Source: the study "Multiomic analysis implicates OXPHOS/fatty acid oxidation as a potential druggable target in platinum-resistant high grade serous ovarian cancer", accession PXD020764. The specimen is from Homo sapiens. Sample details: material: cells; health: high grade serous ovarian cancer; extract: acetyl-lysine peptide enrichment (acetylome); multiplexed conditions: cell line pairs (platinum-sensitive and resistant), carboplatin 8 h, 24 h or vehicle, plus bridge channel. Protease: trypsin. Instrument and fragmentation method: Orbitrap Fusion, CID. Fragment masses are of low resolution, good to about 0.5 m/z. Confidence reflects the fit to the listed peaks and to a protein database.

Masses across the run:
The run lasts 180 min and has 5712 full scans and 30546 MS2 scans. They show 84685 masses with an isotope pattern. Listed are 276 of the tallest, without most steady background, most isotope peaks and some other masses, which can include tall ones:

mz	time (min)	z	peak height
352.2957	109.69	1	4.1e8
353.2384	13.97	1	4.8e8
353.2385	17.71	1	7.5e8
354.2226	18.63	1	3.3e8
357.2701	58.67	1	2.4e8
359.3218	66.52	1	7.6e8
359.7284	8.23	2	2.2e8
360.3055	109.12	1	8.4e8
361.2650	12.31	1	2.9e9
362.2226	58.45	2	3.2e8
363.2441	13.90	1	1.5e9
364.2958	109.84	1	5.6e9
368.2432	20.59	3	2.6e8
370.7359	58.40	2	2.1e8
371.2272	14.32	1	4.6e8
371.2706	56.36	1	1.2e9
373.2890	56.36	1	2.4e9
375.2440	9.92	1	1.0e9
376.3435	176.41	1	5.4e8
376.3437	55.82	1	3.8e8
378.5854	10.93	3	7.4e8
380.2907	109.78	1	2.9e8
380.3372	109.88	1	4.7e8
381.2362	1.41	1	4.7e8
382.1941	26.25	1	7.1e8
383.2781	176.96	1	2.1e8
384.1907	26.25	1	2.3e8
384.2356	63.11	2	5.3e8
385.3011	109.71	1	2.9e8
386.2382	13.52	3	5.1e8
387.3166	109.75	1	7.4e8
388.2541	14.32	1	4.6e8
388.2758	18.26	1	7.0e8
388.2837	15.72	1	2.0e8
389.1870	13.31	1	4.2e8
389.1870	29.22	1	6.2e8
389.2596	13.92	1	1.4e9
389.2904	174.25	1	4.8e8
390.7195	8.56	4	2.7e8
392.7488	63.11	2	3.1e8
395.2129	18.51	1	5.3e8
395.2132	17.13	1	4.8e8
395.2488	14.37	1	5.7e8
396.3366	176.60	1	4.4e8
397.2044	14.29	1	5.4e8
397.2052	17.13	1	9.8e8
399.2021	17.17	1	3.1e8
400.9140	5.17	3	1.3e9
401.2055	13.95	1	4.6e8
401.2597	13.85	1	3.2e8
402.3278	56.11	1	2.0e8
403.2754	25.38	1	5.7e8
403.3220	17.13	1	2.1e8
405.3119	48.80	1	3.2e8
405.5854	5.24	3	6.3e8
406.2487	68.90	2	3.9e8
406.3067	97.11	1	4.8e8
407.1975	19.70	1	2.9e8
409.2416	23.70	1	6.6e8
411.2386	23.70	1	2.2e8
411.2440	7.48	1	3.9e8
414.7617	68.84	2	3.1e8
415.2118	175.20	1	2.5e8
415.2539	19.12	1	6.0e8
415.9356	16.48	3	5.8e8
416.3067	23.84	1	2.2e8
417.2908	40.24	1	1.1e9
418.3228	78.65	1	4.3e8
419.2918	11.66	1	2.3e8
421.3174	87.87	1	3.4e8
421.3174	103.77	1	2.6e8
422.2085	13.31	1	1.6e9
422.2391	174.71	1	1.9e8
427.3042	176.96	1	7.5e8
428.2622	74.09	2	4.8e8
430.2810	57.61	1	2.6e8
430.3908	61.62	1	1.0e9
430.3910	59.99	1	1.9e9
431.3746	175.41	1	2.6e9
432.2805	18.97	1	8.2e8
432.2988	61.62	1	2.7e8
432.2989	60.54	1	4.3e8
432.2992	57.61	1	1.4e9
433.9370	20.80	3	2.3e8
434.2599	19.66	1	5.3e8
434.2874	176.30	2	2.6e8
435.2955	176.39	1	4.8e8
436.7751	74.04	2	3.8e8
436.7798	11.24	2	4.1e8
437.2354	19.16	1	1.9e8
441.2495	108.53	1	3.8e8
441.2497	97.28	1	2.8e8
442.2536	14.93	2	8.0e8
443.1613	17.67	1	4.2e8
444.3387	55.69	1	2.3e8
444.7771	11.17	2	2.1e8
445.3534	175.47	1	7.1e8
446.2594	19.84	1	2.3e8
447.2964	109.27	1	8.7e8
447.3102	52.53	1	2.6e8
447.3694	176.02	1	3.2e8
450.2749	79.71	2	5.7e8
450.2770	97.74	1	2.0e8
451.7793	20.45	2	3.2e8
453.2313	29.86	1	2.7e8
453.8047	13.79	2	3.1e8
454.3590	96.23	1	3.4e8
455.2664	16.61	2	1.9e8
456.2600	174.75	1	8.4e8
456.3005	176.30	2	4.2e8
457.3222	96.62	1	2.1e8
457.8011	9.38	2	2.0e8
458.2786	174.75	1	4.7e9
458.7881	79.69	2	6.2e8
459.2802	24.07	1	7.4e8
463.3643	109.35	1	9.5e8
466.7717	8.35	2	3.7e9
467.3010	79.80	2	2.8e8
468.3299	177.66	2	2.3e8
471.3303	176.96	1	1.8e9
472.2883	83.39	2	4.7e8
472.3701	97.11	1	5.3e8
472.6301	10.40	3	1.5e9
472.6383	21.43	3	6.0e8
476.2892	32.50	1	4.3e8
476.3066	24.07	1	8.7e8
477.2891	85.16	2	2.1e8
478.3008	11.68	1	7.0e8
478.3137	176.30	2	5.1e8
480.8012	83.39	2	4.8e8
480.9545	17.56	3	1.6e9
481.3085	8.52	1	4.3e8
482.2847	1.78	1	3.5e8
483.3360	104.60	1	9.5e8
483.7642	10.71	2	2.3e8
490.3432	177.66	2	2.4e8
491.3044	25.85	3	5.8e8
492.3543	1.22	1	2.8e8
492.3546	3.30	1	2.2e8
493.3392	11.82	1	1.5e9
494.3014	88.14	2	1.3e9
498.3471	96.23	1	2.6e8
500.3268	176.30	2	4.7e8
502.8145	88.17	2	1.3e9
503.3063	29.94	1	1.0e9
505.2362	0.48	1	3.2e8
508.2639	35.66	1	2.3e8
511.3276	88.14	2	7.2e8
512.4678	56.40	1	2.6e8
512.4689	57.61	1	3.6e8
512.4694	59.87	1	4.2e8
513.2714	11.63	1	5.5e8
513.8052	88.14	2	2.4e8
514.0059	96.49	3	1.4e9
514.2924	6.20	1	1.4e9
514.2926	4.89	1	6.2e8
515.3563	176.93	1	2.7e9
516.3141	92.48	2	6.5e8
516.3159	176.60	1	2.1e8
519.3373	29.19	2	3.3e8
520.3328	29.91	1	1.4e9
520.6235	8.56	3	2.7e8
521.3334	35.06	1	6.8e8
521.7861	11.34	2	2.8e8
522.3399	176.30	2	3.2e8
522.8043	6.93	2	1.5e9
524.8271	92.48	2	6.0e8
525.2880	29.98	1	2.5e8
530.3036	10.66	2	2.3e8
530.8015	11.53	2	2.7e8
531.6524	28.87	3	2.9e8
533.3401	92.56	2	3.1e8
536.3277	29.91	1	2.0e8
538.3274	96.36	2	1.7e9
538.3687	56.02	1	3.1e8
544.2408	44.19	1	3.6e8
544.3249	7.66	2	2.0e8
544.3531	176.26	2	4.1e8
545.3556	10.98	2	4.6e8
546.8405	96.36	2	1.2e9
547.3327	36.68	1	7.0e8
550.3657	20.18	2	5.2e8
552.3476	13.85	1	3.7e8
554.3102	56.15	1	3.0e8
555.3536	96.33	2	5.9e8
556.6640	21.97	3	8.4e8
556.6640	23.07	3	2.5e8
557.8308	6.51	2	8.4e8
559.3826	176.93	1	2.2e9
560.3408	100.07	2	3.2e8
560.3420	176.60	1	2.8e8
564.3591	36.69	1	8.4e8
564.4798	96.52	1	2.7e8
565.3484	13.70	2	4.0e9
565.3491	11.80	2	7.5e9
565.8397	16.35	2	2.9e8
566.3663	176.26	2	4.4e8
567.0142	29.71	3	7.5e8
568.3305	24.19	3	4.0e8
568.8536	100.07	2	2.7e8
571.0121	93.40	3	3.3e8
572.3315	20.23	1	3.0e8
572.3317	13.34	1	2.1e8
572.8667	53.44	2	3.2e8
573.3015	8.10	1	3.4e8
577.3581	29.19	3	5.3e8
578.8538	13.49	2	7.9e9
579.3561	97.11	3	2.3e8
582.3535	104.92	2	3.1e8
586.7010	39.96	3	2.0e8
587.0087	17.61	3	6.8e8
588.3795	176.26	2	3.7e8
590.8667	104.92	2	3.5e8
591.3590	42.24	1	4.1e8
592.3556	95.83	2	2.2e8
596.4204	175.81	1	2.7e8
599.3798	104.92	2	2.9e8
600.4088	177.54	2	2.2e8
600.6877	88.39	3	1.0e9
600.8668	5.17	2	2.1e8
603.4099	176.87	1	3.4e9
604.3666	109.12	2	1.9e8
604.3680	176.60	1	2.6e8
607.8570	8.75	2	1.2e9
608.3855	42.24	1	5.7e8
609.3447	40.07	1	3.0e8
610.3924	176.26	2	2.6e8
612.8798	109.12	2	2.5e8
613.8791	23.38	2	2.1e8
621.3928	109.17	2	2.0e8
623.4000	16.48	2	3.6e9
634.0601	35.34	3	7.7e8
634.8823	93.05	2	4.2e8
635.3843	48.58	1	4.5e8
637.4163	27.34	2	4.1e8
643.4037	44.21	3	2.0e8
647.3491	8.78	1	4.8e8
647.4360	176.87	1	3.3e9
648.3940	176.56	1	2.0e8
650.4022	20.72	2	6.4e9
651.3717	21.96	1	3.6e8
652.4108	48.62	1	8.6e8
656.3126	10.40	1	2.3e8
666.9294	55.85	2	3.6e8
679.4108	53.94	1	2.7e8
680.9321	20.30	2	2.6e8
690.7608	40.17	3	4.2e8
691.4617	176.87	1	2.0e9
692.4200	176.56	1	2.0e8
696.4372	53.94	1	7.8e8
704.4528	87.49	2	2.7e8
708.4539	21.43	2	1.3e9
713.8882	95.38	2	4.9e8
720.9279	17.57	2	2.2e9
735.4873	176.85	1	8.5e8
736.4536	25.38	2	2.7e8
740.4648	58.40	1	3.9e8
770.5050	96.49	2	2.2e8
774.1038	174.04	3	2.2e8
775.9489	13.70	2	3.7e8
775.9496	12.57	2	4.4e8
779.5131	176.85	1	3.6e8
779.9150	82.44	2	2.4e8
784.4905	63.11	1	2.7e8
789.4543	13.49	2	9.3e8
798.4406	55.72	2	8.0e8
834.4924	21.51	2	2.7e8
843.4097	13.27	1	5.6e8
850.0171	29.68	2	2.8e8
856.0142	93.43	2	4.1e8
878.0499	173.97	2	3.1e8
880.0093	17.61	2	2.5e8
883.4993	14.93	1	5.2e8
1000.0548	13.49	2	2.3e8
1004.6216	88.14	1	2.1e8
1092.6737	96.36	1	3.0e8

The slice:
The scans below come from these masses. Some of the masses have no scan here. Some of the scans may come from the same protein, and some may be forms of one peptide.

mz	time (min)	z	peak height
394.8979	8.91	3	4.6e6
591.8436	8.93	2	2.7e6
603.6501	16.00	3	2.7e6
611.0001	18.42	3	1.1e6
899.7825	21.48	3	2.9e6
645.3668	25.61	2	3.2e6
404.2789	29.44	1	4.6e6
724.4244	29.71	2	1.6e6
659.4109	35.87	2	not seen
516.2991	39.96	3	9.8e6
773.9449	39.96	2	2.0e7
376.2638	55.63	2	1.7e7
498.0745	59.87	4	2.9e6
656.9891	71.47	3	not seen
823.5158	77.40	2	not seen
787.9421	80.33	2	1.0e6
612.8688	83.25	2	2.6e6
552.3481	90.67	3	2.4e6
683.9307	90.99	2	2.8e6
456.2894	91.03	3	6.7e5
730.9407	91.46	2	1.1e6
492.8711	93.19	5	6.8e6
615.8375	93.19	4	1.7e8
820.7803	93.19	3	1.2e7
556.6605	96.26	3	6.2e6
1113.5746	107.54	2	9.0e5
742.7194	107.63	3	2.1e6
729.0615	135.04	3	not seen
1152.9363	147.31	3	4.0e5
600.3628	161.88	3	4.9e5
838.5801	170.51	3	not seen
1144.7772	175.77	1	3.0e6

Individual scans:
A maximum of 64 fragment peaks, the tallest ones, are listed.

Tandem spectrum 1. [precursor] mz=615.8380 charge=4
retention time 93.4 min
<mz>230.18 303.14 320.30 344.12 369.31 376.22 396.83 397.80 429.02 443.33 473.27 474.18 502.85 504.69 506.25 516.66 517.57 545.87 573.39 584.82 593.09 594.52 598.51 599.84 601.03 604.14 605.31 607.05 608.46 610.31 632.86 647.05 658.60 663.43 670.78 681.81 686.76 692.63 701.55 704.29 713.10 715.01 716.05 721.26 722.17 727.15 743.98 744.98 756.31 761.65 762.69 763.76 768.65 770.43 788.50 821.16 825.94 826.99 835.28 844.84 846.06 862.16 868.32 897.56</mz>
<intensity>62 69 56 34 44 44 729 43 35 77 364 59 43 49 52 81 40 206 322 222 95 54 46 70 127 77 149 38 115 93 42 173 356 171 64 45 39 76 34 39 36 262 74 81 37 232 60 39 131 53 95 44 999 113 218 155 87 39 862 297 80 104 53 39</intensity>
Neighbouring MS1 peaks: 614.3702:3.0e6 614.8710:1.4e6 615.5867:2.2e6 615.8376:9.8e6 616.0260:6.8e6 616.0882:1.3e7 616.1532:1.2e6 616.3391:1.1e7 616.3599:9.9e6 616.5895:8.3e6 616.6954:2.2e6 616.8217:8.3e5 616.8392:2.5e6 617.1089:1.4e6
Annotation: y1 +K(tmt) = 376.22, y2 +P = 473.27, y4²⁺ +YR = 396.83, y7²⁺ +C(cam)SE = 584.82, y8²⁺ +F = 658.60, y9²⁺ +L = 715.01, y10²⁺ +F = 788.50, y11²⁺ +F = 862.16, y12²⁺ +A = 897.56, b7²⁺ = 516.66, b8²⁺ +L = 573.39, b9²⁺ +F = 647.05, b10²⁺ +C(cam) = 727.15, b11²⁺ +S = 770.43, b12²⁺ +E = 835.28, b14³⁺ +YR = 663.43, b12-H2O²⁺ = 825.94, y2 isotope = 474.18
Suggested sequence: (tmt)-RPPSAFFLFC(cam)SEYRPK(tmt) [near certain, 99%]
Source protein: High mobility group protein B1 (HMGB1, P09429)

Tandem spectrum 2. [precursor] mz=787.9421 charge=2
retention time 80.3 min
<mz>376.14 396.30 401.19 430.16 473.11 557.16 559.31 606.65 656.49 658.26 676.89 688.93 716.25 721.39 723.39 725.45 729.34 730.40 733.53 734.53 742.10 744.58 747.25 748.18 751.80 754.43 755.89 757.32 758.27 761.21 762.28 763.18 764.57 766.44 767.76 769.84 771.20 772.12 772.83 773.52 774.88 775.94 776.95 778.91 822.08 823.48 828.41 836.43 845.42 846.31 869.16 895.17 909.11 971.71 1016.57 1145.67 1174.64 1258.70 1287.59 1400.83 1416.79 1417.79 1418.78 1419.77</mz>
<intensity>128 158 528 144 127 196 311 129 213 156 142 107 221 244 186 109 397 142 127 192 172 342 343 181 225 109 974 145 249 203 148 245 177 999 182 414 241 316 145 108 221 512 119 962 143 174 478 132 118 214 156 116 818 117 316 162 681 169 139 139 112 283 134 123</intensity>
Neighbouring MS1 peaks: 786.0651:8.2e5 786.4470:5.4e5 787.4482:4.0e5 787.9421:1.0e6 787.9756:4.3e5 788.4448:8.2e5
Annotation: y3 +LIR = 401.19, y6 +C(cam)AD = 747.25, y7 +V = 846.31, y8 +K(ac) = 1016.57, y9 +E = 1145.67, y10 +L = 1258.70, b2 +(tmt)-SL = 430.16, b3 +E = 559.31, b4 +K(ac) = 729.34, b5 +V = 828.41, b8 +C(cam)AD = 1174.64, b9 +L = 1287.59, b10 +I = 1400.83, parent-H2O²⁺ = 778.91, b4 isotope = 730.40, y6 isotope = 748.18
Suggested sequence: (tmt)-SLEK(ac)VC(cam)ADLIR [near certain, 99%]
Source protein: Small ribosomal subunit protein uS10 (RPS20, P60866)

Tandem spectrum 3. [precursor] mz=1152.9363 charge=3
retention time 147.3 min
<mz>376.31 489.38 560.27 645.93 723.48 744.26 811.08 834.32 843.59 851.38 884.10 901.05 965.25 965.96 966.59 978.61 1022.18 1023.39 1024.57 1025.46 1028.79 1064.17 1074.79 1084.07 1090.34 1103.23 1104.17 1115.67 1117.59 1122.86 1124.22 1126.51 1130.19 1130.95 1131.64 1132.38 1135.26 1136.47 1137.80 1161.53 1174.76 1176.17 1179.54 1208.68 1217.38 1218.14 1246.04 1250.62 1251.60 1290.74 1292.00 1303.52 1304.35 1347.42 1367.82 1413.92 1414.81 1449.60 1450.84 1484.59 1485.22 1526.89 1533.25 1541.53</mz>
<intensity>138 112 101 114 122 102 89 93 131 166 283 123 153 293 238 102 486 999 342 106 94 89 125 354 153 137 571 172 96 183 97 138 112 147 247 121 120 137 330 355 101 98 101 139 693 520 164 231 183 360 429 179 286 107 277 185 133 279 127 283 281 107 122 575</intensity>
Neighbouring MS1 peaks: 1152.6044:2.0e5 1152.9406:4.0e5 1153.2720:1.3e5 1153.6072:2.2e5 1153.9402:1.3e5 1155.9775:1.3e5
Annotation: y1 +K(tmt) = 376.31, y2 +L = 489.38, y3 +A = 560.27, y4 +Y = 723.48, y5 +Q = 851.38, y6 +D = 966.59, y7 +G = 1023.39, y8 +L = 1136.47, y16²⁺ = 1084.07, y22²⁺ = 1413.92, b4 = 744.26, b5 +V = 843.59, b9 = 1290.74, b9²⁺ = 645.93, b13²⁺ = 884.10, b14²⁺ +Y = 965.96, b15²⁺ +L = 1022.18, b17²⁺ +YN(deam) = 1161.53, b18²⁺ +L = 1217.38, b19²⁺ +G = 1246.04, b20²⁺ +D = 1303.52, b21²⁺ +Q = 1367.82, b22²⁺ +Y = 1449.60, b23²⁺ +A = 1484.59, b24²⁺ +L = 1541.53, b18-H2O²⁺ = 1208.68, y7 isotope = 1024.57
Suggested sequence: (tmt)-THYIVGYNLPSYEYLYN(deam)LGDQYALK(tmt) [toss-up, 60%]; or anything else [toss-up, 40%]
Source protein: Dolichyl-diphosphooligosaccharide--protein glycosyltransferase subunit 1 (RPN1, P04843), if the peptide is right

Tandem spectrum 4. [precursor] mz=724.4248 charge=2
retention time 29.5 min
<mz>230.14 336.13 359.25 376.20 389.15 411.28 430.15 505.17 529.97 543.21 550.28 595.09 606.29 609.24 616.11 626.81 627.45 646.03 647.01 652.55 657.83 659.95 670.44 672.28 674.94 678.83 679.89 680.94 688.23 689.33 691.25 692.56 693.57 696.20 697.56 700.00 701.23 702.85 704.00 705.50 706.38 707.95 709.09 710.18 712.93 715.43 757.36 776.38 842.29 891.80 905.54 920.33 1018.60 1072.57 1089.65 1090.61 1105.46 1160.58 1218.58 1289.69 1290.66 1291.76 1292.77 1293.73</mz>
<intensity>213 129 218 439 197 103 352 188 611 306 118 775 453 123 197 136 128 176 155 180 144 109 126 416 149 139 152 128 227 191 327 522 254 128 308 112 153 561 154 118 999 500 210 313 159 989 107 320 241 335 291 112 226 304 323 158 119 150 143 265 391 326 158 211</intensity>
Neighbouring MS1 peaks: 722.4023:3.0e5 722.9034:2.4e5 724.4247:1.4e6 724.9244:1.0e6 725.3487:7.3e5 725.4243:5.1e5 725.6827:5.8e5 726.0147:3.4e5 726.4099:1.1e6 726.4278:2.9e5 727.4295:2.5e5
Annotation: y1 +K(tmt) = 376.20, y2 +E = 505.17, y3 +T = 606.29, y4 +K(ac) = 776.38, y5 +E = 905.54, y6 +L = 1018.60, y7 +A = 1089.65, b2 +(tmt)-EA = 430.15, b3 +L = 543.21, b4 +E = 672.28, b5 +K(ac) = 842.29, b7 +TE = 1072.57, b1 or y1-NH3 = 359.25, parent-H2O²⁺ = 715.43, y7 isotope = 1090.61
Suggested sequence: (tmt)-EALEK(ac)TEK(tmt) [near certain, 99%]
Source protein: Alpha-actinin-4 (ACTN4, O43707)

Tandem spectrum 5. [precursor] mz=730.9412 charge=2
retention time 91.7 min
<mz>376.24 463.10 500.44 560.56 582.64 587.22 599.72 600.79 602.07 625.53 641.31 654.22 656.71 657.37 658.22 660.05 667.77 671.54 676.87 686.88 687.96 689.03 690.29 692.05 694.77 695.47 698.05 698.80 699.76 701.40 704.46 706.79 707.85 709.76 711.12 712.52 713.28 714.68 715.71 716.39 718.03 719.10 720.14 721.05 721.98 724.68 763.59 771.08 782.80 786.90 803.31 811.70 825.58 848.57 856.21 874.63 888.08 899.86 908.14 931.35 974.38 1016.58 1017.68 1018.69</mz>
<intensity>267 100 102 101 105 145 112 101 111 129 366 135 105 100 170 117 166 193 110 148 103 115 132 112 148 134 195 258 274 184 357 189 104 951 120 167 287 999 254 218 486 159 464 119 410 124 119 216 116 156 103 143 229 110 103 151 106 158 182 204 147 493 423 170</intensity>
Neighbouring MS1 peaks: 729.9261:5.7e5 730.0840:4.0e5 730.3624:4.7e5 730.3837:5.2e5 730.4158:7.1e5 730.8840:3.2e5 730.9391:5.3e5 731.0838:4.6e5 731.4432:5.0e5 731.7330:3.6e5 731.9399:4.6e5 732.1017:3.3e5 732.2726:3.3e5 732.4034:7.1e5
Annotation: y1 +K(tmt) = 376.24, y2 +S = 463.10, y4 +LN = 690.29, y5 +L = 803.31, y6 +A = 874.63, b3 +(tmt)-DLE = 587.22, b4 +A = 658.22, parent-H2O²⁺ = 721.98
Suggested sequence: (tmt)-DLEALLNSK(tmt) [toss-up, 40%]; or anything else [toss-up, 60%]
Source protein: Prelamin-A/C (LMNA, P02545), if the peptide is right

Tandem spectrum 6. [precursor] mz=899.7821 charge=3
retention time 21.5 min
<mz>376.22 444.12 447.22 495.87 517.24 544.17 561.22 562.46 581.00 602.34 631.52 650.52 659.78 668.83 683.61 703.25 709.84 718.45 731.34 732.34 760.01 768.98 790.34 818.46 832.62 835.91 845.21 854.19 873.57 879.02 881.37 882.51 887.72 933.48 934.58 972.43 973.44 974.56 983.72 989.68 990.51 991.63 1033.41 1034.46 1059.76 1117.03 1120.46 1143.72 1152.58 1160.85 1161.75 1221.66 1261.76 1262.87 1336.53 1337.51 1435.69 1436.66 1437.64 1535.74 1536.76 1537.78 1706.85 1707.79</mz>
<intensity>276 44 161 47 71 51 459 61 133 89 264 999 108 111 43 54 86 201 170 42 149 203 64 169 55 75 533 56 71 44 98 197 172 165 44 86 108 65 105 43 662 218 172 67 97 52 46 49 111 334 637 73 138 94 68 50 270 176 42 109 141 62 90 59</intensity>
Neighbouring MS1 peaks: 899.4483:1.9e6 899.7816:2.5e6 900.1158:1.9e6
Annotation: y4 = 444.12, y7 +PAA = 683.61, y10 +TST = 972.43, y12 +TS = 1160.85, y12²⁺ = 581.00, y14²⁺ +TG = 659.78, b3 +(tmt)-EDS = 561.22, b6 +ASA = 790.34, b8 +SL = 990.51, b15 = 1535.74, y12-NH3 = 1143.72, y11 or y24-NH3²⁺ = 1059.76, b8 isotope = 991.63
Suggested sequence: (tmt)-EDSASASLSSAAATGTSTSTPAAPTAR isolated at M+2 [likely, 80%]; or anything else [long shot, 20%]
Source protein: Ribosomal L1 domain-containing protein 1 (RSL1D1, O76021), if the peptide is right

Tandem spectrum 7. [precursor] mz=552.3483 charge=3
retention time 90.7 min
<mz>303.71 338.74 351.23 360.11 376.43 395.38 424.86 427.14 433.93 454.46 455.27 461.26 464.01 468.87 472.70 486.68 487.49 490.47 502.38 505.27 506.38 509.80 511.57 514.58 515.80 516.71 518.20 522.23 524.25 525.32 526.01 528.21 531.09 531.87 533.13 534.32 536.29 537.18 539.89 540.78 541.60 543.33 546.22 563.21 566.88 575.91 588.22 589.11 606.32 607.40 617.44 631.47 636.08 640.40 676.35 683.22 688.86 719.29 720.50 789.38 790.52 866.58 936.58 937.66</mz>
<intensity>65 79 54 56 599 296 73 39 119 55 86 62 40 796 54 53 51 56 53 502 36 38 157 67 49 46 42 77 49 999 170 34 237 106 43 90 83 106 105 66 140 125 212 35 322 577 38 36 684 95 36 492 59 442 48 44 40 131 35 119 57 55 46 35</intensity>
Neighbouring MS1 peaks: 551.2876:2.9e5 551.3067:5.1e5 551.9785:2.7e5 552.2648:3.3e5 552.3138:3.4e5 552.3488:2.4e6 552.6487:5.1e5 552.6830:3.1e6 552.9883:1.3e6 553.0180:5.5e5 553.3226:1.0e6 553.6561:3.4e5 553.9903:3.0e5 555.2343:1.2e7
Annotation: y1 +K(tmt) = 376.43, y2 +E = 505.27, y3 +T = 606.32, y4 +I = 719.29, y5 +F = 866.58, y5²⁺ = 433.93, y6²⁺ +I = 490.47, b3 +(tmt)-HPV = 563.21, b4 +L = 676.35, b5 +I = 789.38, b5²⁺ = 395.38, b6 +F = 936.58, b6²⁺ = 468.87, b7²⁺ +I = 525.32, b8²⁺ +T = 575.91, b9²⁺ +E = 640.40, b8-H2O²⁺ = 566.88, b9-H2O²⁺ = 631.47, y2 isotope = 506.38, y3 isotope = 607.40, b5 isotope = 790.52, b6 isotope = 937.66
Suggested sequence: (tmt)-HPVLIFITEK(tmt) [near certain, 99%]
Source protein: Nucleolar protein 11 (NOL11, Q9H8H0)

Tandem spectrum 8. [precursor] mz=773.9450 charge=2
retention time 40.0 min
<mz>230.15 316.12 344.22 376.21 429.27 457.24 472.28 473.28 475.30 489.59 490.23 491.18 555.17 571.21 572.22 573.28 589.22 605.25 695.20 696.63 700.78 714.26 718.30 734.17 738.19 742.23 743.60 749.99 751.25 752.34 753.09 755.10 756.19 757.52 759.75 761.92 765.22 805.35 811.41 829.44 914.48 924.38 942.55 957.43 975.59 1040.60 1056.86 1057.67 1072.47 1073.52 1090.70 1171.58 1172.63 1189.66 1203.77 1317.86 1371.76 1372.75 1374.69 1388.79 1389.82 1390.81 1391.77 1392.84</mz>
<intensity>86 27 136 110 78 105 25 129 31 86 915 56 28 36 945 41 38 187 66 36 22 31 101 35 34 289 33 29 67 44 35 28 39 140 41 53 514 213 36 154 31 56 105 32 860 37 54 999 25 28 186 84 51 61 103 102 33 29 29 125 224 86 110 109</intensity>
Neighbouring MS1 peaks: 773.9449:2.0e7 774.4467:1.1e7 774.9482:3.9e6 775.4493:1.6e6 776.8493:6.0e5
Annotation: y1 +K(tmt) = 376.21, y2 +N = 490.23, y3 +D = 605.25, y4 +I = 718.30, y5 +S = 805.35, y6 +K(ac) = 975.59, y7 +D = 1090.70, y8 +L = 1203.77, b1 +(tmt)-N = 344.22, b2 +L = 457.24, b3 +D = 572.22, b4 +K(ac) = 742.23, b5 +S = 829.44, b6 +I = 942.55, b7 +D = 1057.67, b8 +N = 1171.58, y2-H2O = 472.28, y2-NH3 = 473.28, y6-H2O = 957.43, y7-H2O = 1072.47, y7-NH3 = 1073.52, b3-NH3 = 555.17, b5-H2O = 811.41, b6-H2O = 924.38, b7-NH3 = 1040.60, a1 = 316.12, a2 = 429.27, a6 = 914.48, parent-H2O²⁺ = 765.22, y2 isotope = 491.18, b3 isotope = 573.28, b8 isotope = 1172.63
Suggested sequence: (tmt)-NLDK(ac)SIDNK(tmt) [near certain, 99%]
Source protein: Polyadenylate-binding protein 1 (PABPC1, P11940) (or a close relative)

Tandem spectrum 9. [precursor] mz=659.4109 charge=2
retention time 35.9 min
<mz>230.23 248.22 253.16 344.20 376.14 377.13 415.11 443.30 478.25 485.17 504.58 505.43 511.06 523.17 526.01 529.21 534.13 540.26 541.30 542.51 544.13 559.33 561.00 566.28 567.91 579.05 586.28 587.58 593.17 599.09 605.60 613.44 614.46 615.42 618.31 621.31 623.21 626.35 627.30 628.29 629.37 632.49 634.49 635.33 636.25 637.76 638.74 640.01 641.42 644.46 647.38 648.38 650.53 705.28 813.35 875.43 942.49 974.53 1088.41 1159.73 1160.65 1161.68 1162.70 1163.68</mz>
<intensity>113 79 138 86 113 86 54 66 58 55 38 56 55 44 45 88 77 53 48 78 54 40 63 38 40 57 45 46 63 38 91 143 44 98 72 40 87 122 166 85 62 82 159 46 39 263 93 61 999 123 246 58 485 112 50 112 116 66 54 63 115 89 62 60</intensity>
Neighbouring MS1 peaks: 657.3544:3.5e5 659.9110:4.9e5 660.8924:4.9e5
Annotation: y1 +K(tmt) = 376.14, y2 +E = 505.43, y3 +L = 618.31, y4 +S = 705.28, y5 +K(ac) = 875.43, y6 +V = 974.53, b1 +(tmt)-N = 344.20, b2 +V = 443.30, b3 +K(ac) = 613.44, b5 +SL = 813.35, b6 +E = 942.49, a2 = 415.11, parent-H2O²⁺ = 650.53, b3 isotope = 614.46
Suggested sequence: (tmt)-NVK(ac)SLEK(tmt) [near certain, 99%]
Source protein: Small ribosomal subunit protein uS10 (RPS20, P60866)

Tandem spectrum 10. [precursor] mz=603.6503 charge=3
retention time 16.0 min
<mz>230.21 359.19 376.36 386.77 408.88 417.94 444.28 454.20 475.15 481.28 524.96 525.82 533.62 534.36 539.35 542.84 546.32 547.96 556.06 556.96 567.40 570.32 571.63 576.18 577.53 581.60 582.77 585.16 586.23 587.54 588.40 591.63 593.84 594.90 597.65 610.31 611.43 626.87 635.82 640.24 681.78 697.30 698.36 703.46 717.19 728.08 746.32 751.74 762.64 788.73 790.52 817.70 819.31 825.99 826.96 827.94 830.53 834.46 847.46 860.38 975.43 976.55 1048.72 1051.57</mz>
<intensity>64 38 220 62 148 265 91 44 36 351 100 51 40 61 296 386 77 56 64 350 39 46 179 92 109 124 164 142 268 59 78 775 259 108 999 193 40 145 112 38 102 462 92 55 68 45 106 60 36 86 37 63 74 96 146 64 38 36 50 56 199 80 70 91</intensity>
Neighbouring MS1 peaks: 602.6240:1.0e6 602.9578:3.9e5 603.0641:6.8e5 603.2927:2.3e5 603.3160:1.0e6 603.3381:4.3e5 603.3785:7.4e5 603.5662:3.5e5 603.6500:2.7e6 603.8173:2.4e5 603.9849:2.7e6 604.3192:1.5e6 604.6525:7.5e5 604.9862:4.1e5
Annotation: y1 +K(tmt) = 376.36, y2 +Y = 539.35, y3 +A = 610.31, y4 +S = 697.30, y5 +H = 834.46, y5²⁺ = 417.94, y6²⁺ +D = 475.15, b3 +(tmt)-C(cam)SV = 576.18, b4 +K(ac) = 746.32, b5 +N = 860.38, b6 +D = 975.43, b7²⁺ +H = 556.96, b9²⁺ +SA = 635.82, y1-NH3 = 359.19, y5-H2O²⁺ = 408.88, b9-H2O²⁺ = 626.87, b8-H2O²⁺ or b8-NH3²⁺ = 591.63, parent-H2O³⁺ = 597.65, y3 isotope = 611.43, y4 isotope = 698.36, b6 isotope = 976.55
Suggested sequence: (tmt)-C(cam)SVK(ac)NDHSAYK(tmt) [near certain, 99%]
Source protein: Cytoplasmic FMR1-interacting protein 1 (CYFIP1, Q7L576) (or a close relative)

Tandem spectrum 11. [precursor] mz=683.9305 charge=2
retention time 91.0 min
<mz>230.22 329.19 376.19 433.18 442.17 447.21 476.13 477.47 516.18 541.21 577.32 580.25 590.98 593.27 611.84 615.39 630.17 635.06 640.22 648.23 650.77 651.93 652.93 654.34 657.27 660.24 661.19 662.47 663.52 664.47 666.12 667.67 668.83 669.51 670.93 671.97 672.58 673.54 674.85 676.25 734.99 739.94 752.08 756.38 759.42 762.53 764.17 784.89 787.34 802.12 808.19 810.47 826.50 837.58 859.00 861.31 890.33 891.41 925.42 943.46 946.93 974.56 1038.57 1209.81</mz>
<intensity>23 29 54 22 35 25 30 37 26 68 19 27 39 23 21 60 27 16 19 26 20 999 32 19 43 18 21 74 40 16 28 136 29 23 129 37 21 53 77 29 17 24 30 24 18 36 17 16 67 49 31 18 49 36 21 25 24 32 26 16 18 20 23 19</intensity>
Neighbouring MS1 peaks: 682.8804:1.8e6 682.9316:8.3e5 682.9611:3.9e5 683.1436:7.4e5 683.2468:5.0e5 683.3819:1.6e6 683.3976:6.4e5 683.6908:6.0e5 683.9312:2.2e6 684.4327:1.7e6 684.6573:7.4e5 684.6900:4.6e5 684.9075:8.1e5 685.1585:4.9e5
Annotation: y1 +K(tmt) = 376.19, y2 +G = 433.18, y3 +M(ox) = 580.25, y6 +VFV = 925.42, y7 +L = 1038.57, b1 +(tmt)-V = 329.19, b2 +L = 442.17, b3 +V = 541.21, b5 +FV = 787.34, parent-H2O²⁺ = 674.85
Suggested sequence: (tmt)-VLVFVM(ox)GK(tmt) [near certain, 99%]
Source protein: Profilin-2 (PFN2, P35080)

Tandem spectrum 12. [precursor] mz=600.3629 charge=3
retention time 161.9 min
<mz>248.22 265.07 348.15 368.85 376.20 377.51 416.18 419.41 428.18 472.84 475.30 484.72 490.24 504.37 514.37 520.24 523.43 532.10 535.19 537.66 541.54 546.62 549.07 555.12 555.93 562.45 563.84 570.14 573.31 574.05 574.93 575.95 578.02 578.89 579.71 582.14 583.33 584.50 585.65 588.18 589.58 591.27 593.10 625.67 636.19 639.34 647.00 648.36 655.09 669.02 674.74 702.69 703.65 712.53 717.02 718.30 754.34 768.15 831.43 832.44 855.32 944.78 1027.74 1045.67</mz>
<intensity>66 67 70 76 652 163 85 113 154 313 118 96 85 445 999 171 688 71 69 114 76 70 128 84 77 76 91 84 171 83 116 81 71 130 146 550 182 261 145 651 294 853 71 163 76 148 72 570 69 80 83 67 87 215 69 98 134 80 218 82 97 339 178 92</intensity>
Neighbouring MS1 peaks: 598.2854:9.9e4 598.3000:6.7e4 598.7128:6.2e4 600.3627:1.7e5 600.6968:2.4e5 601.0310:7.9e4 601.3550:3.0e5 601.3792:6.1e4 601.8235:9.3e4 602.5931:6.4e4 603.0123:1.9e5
Annotation: y1 +K(tmt) = 376.20, y2 +Q = 504.37, y3 +S = 591.27, y4 +Y = 754.34, y5 +T = 855.32, y5²⁺ = 428.18, y6²⁺ +I = 484.72, y7²⁺ +L = 541.54, b4 = 718.30, b5 +L = 831.43, b5²⁺ = 416.18, b6²⁺ +I = 472.84, b7 +T = 1045.67, b7²⁺ = 523.43, b9²⁺ +YS = 648.36, b10²⁺ +Q = 712.53, y3-H2O = 573.31, b7-H2O²⁺ = 514.37, b9-H2O²⁺ = 639.34, b5 isotope = 832.44
Suggested sequence: (tmt)-LVEFLITYSQK(tmt) [near certain, 99%]
Source protein: Rho GTPase-activating protein 29 (ARHGAP29, Q52LW3)

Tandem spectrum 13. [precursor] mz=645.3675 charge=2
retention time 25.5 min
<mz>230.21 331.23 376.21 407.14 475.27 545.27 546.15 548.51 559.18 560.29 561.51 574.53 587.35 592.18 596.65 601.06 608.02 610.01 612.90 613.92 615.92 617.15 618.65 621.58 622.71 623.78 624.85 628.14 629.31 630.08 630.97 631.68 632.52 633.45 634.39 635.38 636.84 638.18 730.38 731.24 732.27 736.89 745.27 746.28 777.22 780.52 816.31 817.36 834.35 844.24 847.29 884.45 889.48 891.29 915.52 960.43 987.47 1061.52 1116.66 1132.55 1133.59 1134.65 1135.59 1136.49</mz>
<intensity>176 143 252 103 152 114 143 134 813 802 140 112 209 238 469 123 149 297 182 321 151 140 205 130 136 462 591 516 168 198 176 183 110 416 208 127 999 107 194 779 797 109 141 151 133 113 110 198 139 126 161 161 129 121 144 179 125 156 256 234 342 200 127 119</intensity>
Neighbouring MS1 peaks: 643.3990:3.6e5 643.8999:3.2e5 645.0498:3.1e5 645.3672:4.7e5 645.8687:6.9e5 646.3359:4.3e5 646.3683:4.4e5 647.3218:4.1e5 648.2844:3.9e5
Annotation: y4 = 545.27, y6 +SV = 731.24, b1 +(tmt)-T = 331.23, b3 +LD = 559.18, b5 +SV = 745.27, b6 +A = 816.31, parent-H2O²⁺ = 636.84
Suggested sequence: (tmt)-TLDSVAK(ac)ER [very likely, 85%]; or anything else [long shot, 15%]
Source protein: Prelamin-A/C (LMNA, P02545)

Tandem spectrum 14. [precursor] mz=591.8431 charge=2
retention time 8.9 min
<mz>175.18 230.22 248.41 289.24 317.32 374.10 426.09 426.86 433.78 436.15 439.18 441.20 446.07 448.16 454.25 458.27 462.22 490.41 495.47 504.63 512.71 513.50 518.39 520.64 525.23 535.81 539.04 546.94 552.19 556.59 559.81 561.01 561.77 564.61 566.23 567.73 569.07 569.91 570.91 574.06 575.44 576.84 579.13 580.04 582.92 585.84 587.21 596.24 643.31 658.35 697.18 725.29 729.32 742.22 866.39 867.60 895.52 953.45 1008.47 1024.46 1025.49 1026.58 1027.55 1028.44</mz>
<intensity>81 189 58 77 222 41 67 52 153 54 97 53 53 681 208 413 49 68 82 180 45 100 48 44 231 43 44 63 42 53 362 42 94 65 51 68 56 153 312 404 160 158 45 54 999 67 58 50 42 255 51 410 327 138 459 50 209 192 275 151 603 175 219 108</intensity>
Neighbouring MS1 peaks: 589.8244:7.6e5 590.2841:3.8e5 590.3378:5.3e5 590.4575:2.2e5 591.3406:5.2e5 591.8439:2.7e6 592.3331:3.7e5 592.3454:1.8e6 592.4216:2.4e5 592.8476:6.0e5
Annotation: y1 +R = 175.18, y3 +K(ac)L = 458.27, y4 +E = 587.21, y5 +A = 658.35, y6 +A = 729.32, y7 +H = 866.39, y7²⁺ = 433.78, b1 +(tmt)-S = 317.32, b2 +H = 454.25, b3 +A = 525.23, b4 +A = 596.24, b5 +E = 725.29, b6 +K(ac) = 895.52, b6²⁺ = 448.16, b7 +L = 1008.47, y3-NH3 = 441.20, b2-H2O = 436.15, a1 = 289.24, parent-H2O²⁺ = 582.92
Suggested sequence: (tmt)-SHAAEK(ac)LR [near certain, 99%]
Source protein: Nibrin (NBN, O60934)

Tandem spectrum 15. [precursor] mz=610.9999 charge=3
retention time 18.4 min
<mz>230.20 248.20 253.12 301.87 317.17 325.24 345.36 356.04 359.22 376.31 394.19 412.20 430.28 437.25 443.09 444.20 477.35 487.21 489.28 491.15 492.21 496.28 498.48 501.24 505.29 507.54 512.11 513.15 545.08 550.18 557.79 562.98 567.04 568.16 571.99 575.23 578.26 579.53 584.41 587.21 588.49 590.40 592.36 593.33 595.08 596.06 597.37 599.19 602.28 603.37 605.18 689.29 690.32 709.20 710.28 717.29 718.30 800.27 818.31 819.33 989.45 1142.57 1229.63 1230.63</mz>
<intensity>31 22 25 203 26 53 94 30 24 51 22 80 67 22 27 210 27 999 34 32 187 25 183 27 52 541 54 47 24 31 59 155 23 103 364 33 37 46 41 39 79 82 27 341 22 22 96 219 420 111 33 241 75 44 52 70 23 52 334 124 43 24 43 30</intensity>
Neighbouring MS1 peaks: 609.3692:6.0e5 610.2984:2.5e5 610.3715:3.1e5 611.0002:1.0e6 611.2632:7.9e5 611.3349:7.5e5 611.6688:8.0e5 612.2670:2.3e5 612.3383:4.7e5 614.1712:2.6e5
Annotation: y1 +K(tmt) = 376.31, y2 +E = 505.29, y2²⁺ = 253.12, y3 +P = 602.28, y3²⁺ = 301.87, y4 +S = 689.29, y4²⁺ = 345.36, y5²⁺ +K(ac) = 430.28, y7²⁺ +PG = 507.54, y8²⁺ +T = 557.79, y10³⁺ +SE = 444.20, b3 +(tmt)-AAE = 501.24, b5 +SE = 717.29, b6 +T = 818.31, b9 +PGK(ac) = 1142.57, b9²⁺ = 571.99, b10 +S = 1229.63, y7-H2O²⁺ = 498.48, b9-H2O²⁺ = 562.98, b8²⁺ or y11³⁺ = 487.21, y3 isotope = 603.37, y4 isotope = 690.32, b5 isotope = 718.30, b6 isotope = 819.33, b10 isotope = 1230.63
Suggested sequence: (tmt)-AAESETPGK(ac)SPEK(tmt) [near certain, 99%]
Source protein: Ribosomal L1 domain-containing protein 1 (RSL1D1, O76021)

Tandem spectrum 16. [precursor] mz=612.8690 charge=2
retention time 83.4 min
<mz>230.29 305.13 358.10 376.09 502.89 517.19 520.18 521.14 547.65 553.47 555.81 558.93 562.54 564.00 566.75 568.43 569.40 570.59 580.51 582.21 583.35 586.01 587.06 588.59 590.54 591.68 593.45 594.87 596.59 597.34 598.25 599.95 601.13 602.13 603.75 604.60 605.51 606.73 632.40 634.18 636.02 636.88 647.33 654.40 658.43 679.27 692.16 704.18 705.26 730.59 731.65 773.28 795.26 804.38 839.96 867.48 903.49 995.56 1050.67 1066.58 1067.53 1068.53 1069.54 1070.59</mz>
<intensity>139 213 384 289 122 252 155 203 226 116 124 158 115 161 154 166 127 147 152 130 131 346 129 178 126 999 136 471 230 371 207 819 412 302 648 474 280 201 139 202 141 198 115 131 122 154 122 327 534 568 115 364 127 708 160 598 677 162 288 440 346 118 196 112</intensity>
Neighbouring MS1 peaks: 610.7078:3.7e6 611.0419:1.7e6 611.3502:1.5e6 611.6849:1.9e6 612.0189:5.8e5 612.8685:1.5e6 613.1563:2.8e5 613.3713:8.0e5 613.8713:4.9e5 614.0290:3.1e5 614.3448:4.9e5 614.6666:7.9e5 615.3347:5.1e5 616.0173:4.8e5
Annotation: y4 = 520.18, y6 +LA = 704.18, y7 +Y = 867.48, b1 +(tmt)-Q = 358.10, b2 +Y = 521.14, b3 +L = 634.18, b4 +A = 705.26, b5 +V = 804.38, b6 +V = 903.49, b7 +F = 1050.67, y2-NH3 = 305.13, parent-H2O²⁺ = 603.75
Suggested sequence: (tmt)-QYLAVVFR [near certain, 99%]
Source protein: WD repeat-containing protein 11 (WDR11, Q9BZH6)

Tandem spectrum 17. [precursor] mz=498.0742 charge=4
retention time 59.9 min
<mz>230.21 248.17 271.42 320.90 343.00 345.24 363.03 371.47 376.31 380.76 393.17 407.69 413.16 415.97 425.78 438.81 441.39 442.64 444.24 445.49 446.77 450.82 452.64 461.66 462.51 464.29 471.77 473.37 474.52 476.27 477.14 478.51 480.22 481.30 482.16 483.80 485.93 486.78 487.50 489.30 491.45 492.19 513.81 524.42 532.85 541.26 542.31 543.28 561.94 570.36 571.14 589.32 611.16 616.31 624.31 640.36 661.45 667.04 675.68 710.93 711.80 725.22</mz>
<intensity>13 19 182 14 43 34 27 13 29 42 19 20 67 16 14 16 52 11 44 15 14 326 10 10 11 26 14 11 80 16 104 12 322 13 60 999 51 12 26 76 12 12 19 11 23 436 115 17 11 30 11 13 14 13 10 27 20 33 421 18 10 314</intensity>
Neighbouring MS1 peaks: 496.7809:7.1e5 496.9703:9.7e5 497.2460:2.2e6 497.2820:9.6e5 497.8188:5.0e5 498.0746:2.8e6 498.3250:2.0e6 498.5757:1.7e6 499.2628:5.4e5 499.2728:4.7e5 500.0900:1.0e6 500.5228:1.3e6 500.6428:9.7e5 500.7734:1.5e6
Annotation: y2 +K(ac)R = 345.24, y3 +V = 444.24, y4 +P = 541.26, y4²⁺ = 271.42, y5 +V = 640.36, b6²⁺ = 570.36, b8²⁺ +PL = 675.68, b8³⁺ = 450.82, b9²⁺ +V = 725.22, b9³⁺ = 483.80, y4 isotope = 542.31
Suggested sequence: (tmt)-RK(tmt)GPELPLVPVK(ac)R [near certain, 99%]
Source protein: U5 small nuclear ribonucleoprotein 40 kDa protein (SNRNP40, Q96DI7)

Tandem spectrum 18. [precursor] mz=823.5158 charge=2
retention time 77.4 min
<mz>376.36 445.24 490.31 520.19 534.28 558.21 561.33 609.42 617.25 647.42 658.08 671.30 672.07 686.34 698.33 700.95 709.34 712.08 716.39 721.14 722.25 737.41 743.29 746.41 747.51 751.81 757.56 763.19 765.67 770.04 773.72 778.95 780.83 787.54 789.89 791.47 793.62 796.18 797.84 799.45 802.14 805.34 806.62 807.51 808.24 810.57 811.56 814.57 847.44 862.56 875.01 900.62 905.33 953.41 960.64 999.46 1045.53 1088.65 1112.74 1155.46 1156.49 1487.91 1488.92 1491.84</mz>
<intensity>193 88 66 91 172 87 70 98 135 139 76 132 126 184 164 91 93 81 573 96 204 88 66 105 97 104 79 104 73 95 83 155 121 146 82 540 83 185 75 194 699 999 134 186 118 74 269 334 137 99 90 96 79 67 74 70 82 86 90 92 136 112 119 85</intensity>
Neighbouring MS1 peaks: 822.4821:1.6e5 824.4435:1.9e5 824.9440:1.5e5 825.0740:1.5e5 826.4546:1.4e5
Annotation: y1 +K(tmt) = 376.36, y3 +SA = 534.28, y4 +I = 647.42, y5 +V = 746.41, y6 +T = 847.44, y7 +I = 960.64, y8 +Q = 1088.65, b2 +(tmt)-SQ = 445.24, b3 +L = 558.21, b4 +Q = 686.34, b5 +I = 799.45, b6 +T = 900.62, b7 +V = 999.46, b8 +I = 1112.74, parent-H2O²⁺ = 814.57
Suggested sequence: (tmt)-SQLQITVISAK(tmt) [near certain, 99%]
Source protein: E3 ubiquitin-protein ligase Itchy homolog (ITCH, Q96J02)

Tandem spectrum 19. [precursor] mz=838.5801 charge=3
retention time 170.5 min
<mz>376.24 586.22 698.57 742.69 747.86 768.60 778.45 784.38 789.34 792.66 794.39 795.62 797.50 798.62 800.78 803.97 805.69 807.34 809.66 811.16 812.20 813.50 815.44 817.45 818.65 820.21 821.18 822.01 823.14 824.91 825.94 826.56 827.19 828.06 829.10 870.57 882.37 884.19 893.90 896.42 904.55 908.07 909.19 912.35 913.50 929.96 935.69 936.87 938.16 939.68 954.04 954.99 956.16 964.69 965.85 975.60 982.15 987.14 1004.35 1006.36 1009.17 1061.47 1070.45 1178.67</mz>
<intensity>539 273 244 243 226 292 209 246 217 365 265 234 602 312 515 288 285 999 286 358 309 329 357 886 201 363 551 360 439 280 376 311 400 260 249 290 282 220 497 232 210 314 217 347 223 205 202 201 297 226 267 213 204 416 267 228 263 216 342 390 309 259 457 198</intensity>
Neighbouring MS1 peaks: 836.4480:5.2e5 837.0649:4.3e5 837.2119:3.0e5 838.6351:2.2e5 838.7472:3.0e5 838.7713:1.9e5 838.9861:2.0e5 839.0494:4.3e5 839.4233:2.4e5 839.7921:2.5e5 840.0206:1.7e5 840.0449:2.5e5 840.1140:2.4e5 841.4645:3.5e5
Annotation: no assignments
Suggested sequence: no confident match

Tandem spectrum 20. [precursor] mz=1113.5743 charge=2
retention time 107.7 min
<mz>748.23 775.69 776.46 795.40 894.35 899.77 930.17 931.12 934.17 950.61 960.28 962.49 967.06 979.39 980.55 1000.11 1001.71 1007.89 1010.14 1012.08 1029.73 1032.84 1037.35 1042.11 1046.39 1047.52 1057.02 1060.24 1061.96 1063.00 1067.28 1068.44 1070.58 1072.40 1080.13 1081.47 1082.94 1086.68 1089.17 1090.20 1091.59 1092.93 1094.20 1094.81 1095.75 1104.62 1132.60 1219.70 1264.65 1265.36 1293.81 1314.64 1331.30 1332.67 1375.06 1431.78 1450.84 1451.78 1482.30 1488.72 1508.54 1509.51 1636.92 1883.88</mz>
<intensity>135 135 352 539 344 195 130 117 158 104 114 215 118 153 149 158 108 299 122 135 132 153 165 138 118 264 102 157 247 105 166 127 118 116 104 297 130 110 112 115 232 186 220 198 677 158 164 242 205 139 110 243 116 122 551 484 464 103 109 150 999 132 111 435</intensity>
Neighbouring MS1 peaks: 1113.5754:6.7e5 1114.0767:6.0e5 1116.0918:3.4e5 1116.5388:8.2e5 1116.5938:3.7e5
Annotation: y7 = 795.40, y8 +V = 894.35, y11 +K(ac)SL = 1264.65, y12 +W = 1450.84, y14 +GE = 1636.92, y16 +SC(cam) = 1883.88, b5 = 776.46, b6 +W = 962.49, b7 +K(ac) = 1132.60, b8 +S = 1219.70, b9 +L = 1332.67, b10 +V = 1431.78, b11 +G = 1488.72, b9-H2O = 1314.64, y12 isotope = 1451.78
Suggested sequence: (tmt)-LSC(cam)GEWK(ac)SLVGATYVER [near certain, 99%]
Source protein: Threonine synthase-like 1 (THNSL1, Q8IYQ7)

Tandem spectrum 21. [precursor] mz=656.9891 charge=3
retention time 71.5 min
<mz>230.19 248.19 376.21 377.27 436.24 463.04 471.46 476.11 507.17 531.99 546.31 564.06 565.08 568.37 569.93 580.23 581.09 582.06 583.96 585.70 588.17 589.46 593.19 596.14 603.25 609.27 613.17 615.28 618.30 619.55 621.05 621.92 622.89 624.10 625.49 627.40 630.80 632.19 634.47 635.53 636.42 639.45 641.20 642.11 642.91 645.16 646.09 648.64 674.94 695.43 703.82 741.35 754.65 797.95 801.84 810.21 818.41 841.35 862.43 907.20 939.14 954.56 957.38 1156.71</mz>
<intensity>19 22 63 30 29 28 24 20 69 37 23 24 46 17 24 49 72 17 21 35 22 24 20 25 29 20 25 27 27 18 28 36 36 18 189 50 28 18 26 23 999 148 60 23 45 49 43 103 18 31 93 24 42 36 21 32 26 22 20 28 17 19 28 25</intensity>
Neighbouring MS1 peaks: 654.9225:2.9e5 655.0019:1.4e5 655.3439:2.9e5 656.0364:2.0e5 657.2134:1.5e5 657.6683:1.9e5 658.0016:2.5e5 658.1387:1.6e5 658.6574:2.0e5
Annotation: y3 +TC(cam)R = 436.24, y7 = 957.38, y10²⁺ +SYA = 639.45, b10²⁺ = 703.82, y4-H2O = 546.31
Suggested sequence: (tmt)-GK(ac)M(ox)SSYAFFVQTC(cam)R [very likely, 95%]
Source protein: High mobility group protein B1 (HMGB1, P09429) (or a close relative)

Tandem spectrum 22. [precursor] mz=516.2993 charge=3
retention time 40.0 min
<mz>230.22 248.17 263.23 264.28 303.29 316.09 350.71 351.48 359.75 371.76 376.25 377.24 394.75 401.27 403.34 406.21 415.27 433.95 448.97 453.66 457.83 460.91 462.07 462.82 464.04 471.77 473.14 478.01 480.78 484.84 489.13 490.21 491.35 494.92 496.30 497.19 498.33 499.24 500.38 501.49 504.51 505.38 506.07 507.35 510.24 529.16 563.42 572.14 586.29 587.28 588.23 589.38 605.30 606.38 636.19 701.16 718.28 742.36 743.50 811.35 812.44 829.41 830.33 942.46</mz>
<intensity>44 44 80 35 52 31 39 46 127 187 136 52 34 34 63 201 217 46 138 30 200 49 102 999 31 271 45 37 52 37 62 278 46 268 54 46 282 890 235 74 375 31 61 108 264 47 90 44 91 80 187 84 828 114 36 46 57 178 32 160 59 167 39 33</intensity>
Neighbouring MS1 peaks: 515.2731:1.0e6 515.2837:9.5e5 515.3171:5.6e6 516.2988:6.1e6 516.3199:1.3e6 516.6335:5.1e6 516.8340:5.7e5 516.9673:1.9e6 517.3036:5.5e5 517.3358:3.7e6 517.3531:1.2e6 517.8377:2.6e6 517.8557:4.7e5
Same neutral mass as scan 8, at another charge and at about the same time. Recurring here: scan 8's b4, b5, b6, y1, y2 and y3.
Annotation: y1 +K(tmt) = 376.25, y2 +N = 490.21, y3 +D = 605.30, y4²⁺ +I = 359.75, y5²⁺ +S = 403.34, b4 = 742.36, b4²⁺ = 371.76, b5 +S = 829.41, b5²⁺ = 415.27, b6 +I = 942.46, b6²⁺ = 471.77, b8²⁺ +DN = 586.29, y3-NH3 = 588.23, b5-H2O²⁺ = 406.21, b6-H2O²⁺ = 462.82, a1 = 316.09, parent-H2O³⁺ = 510.24, y2 isotope = 491.35, y3-NH3 isotope = 589.38, y3 isotope = 606.38, b4 isotope = 743.50, b5 isotope = 830.33
Suggested sequence: (tmt)-NLDK(ac)SIDNK(tmt) [near certain, 99%]
Source protein: Polyadenylate-binding protein 1 (PABPC1, P11940) (or a close relative)

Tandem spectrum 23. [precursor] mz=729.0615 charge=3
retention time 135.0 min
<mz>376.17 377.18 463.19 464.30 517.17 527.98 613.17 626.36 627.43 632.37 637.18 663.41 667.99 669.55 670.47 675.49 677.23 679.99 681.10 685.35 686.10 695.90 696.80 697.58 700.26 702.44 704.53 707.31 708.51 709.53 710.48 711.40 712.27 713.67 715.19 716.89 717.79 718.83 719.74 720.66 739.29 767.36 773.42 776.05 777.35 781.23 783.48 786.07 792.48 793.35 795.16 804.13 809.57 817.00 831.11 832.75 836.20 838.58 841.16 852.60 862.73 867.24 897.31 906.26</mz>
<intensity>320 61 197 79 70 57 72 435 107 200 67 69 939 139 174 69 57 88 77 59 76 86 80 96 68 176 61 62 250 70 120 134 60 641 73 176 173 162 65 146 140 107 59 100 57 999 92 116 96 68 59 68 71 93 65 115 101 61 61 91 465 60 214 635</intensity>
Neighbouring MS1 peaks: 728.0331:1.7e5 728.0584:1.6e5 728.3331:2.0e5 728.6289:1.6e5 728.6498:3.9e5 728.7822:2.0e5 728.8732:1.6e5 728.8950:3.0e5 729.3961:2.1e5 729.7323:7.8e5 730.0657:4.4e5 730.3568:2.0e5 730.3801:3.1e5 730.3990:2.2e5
Annotation: no assignments
Suggested sequence: not identified

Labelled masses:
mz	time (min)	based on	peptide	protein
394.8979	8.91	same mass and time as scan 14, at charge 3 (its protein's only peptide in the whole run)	(tmt)-SHAAEK(ac)LR	NBN (rests on one peptide)
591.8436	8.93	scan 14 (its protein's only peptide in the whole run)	(tmt)-SHAAEK(ac)LR	NBN (rests on one peptide)
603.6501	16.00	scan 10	(tmt)-C(cam)SVK(ac)NDHSAYK(tmt)	CYFIP1 (or a close relative)
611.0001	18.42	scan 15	(tmt)-AAESETPGK(ac)SPEK(tmt)	RSL1D1
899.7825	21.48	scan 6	(tmt)-EDSASASLSSAAATGTSTSTPAAPTAR isolated at M+2 (uncertain)	RSL1D1, if the peptide is right
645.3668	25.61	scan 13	(tmt)-TLDSVAK(ac)ER	LMNA
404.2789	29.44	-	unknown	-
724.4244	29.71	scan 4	(tmt)-EALEK(ac)TEK(tmt)	ACTN4
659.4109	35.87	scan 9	(tmt)-NVK(ac)SLEK(tmt)	RPS20
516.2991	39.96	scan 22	(tmt)-NLDK(ac)SIDNK(tmt)	PABPC1 (or a close relative)
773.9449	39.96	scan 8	(tmt)-NLDK(ac)SIDNK(tmt)	PABPC1 (or a close relative)
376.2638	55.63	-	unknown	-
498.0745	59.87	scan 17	(tmt)-RK(tmt)GPELPLVPVK(ac)R	SNRNP40
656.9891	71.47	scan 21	(tmt)-GK(ac)M(ox)SSYAFFVQTC(cam)R	HMGB1 (or a close relative)
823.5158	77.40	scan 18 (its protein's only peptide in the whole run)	(tmt)-SQLQITVISAK(tmt)	ITCH (rests on one peptide)
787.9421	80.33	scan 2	(tmt)-SLEK(ac)VC(cam)ADLIR	RPS20
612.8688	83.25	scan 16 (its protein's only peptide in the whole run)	(tmt)-QYLAVVFR	WDR11 (rests on one peptide)
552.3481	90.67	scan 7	(tmt)-HPVLIFITEK(tmt)	NOL11
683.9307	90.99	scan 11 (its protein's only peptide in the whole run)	(tmt)-VLVFVM(ox)GK(tmt)	PFN2 (rests on one peptide)
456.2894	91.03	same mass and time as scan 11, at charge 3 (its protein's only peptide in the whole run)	(tmt)-VLVFVM(ox)GK(tmt)	PFN2 (rests on one peptide)
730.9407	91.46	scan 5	(tmt)-DLEALLNSK(tmt) (only a guess)	LMNA, if the peptide is right
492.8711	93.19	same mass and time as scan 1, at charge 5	(tmt)-RPPSAFFLFC(cam)SEYRPK(tmt)	HMGB1
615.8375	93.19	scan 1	(tmt)-RPPSAFFLFC(cam)SEYRPK(tmt)	HMGB1
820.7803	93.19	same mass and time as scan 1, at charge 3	(tmt)-RPPSAFFLFC(cam)SEYRPK(tmt)	HMGB1
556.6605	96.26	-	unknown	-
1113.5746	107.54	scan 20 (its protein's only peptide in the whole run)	(tmt)-LSC(cam)GEWK(ac)SLVGATYVER	THNSL1 (rests on one peptide)
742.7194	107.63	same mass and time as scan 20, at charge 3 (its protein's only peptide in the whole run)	(tmt)-LSC(cam)GEWK(ac)SLVGATYVER	THNSL1 (rests on one peptide)
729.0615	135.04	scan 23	unknown	-
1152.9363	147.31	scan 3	(tmt)-THYIVGYNLPSYEYLYN(deam)LGDQYALK(tmt) (uncertain)	RPN1, if the peptide is right
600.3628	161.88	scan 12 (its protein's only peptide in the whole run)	(tmt)-LVEFLITYSQK(tmt)	ARHGAP29 (rests on one peptide)
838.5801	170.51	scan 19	unknown	-
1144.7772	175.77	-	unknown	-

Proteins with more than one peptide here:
- Scans 1 and 21: 2 peptides of High mobility group protein B1 (HMGB1, P09429). These scans cover residues 11-24 and 97-112 of its 215 residues. 1 of the peptides could also come from a close relative.
- Scans 2 and 9: 2 peptides of Small ribosomal subunit protein uS10 (RPS20, P60866). These scans cover residues 28-41 of its 119 residues.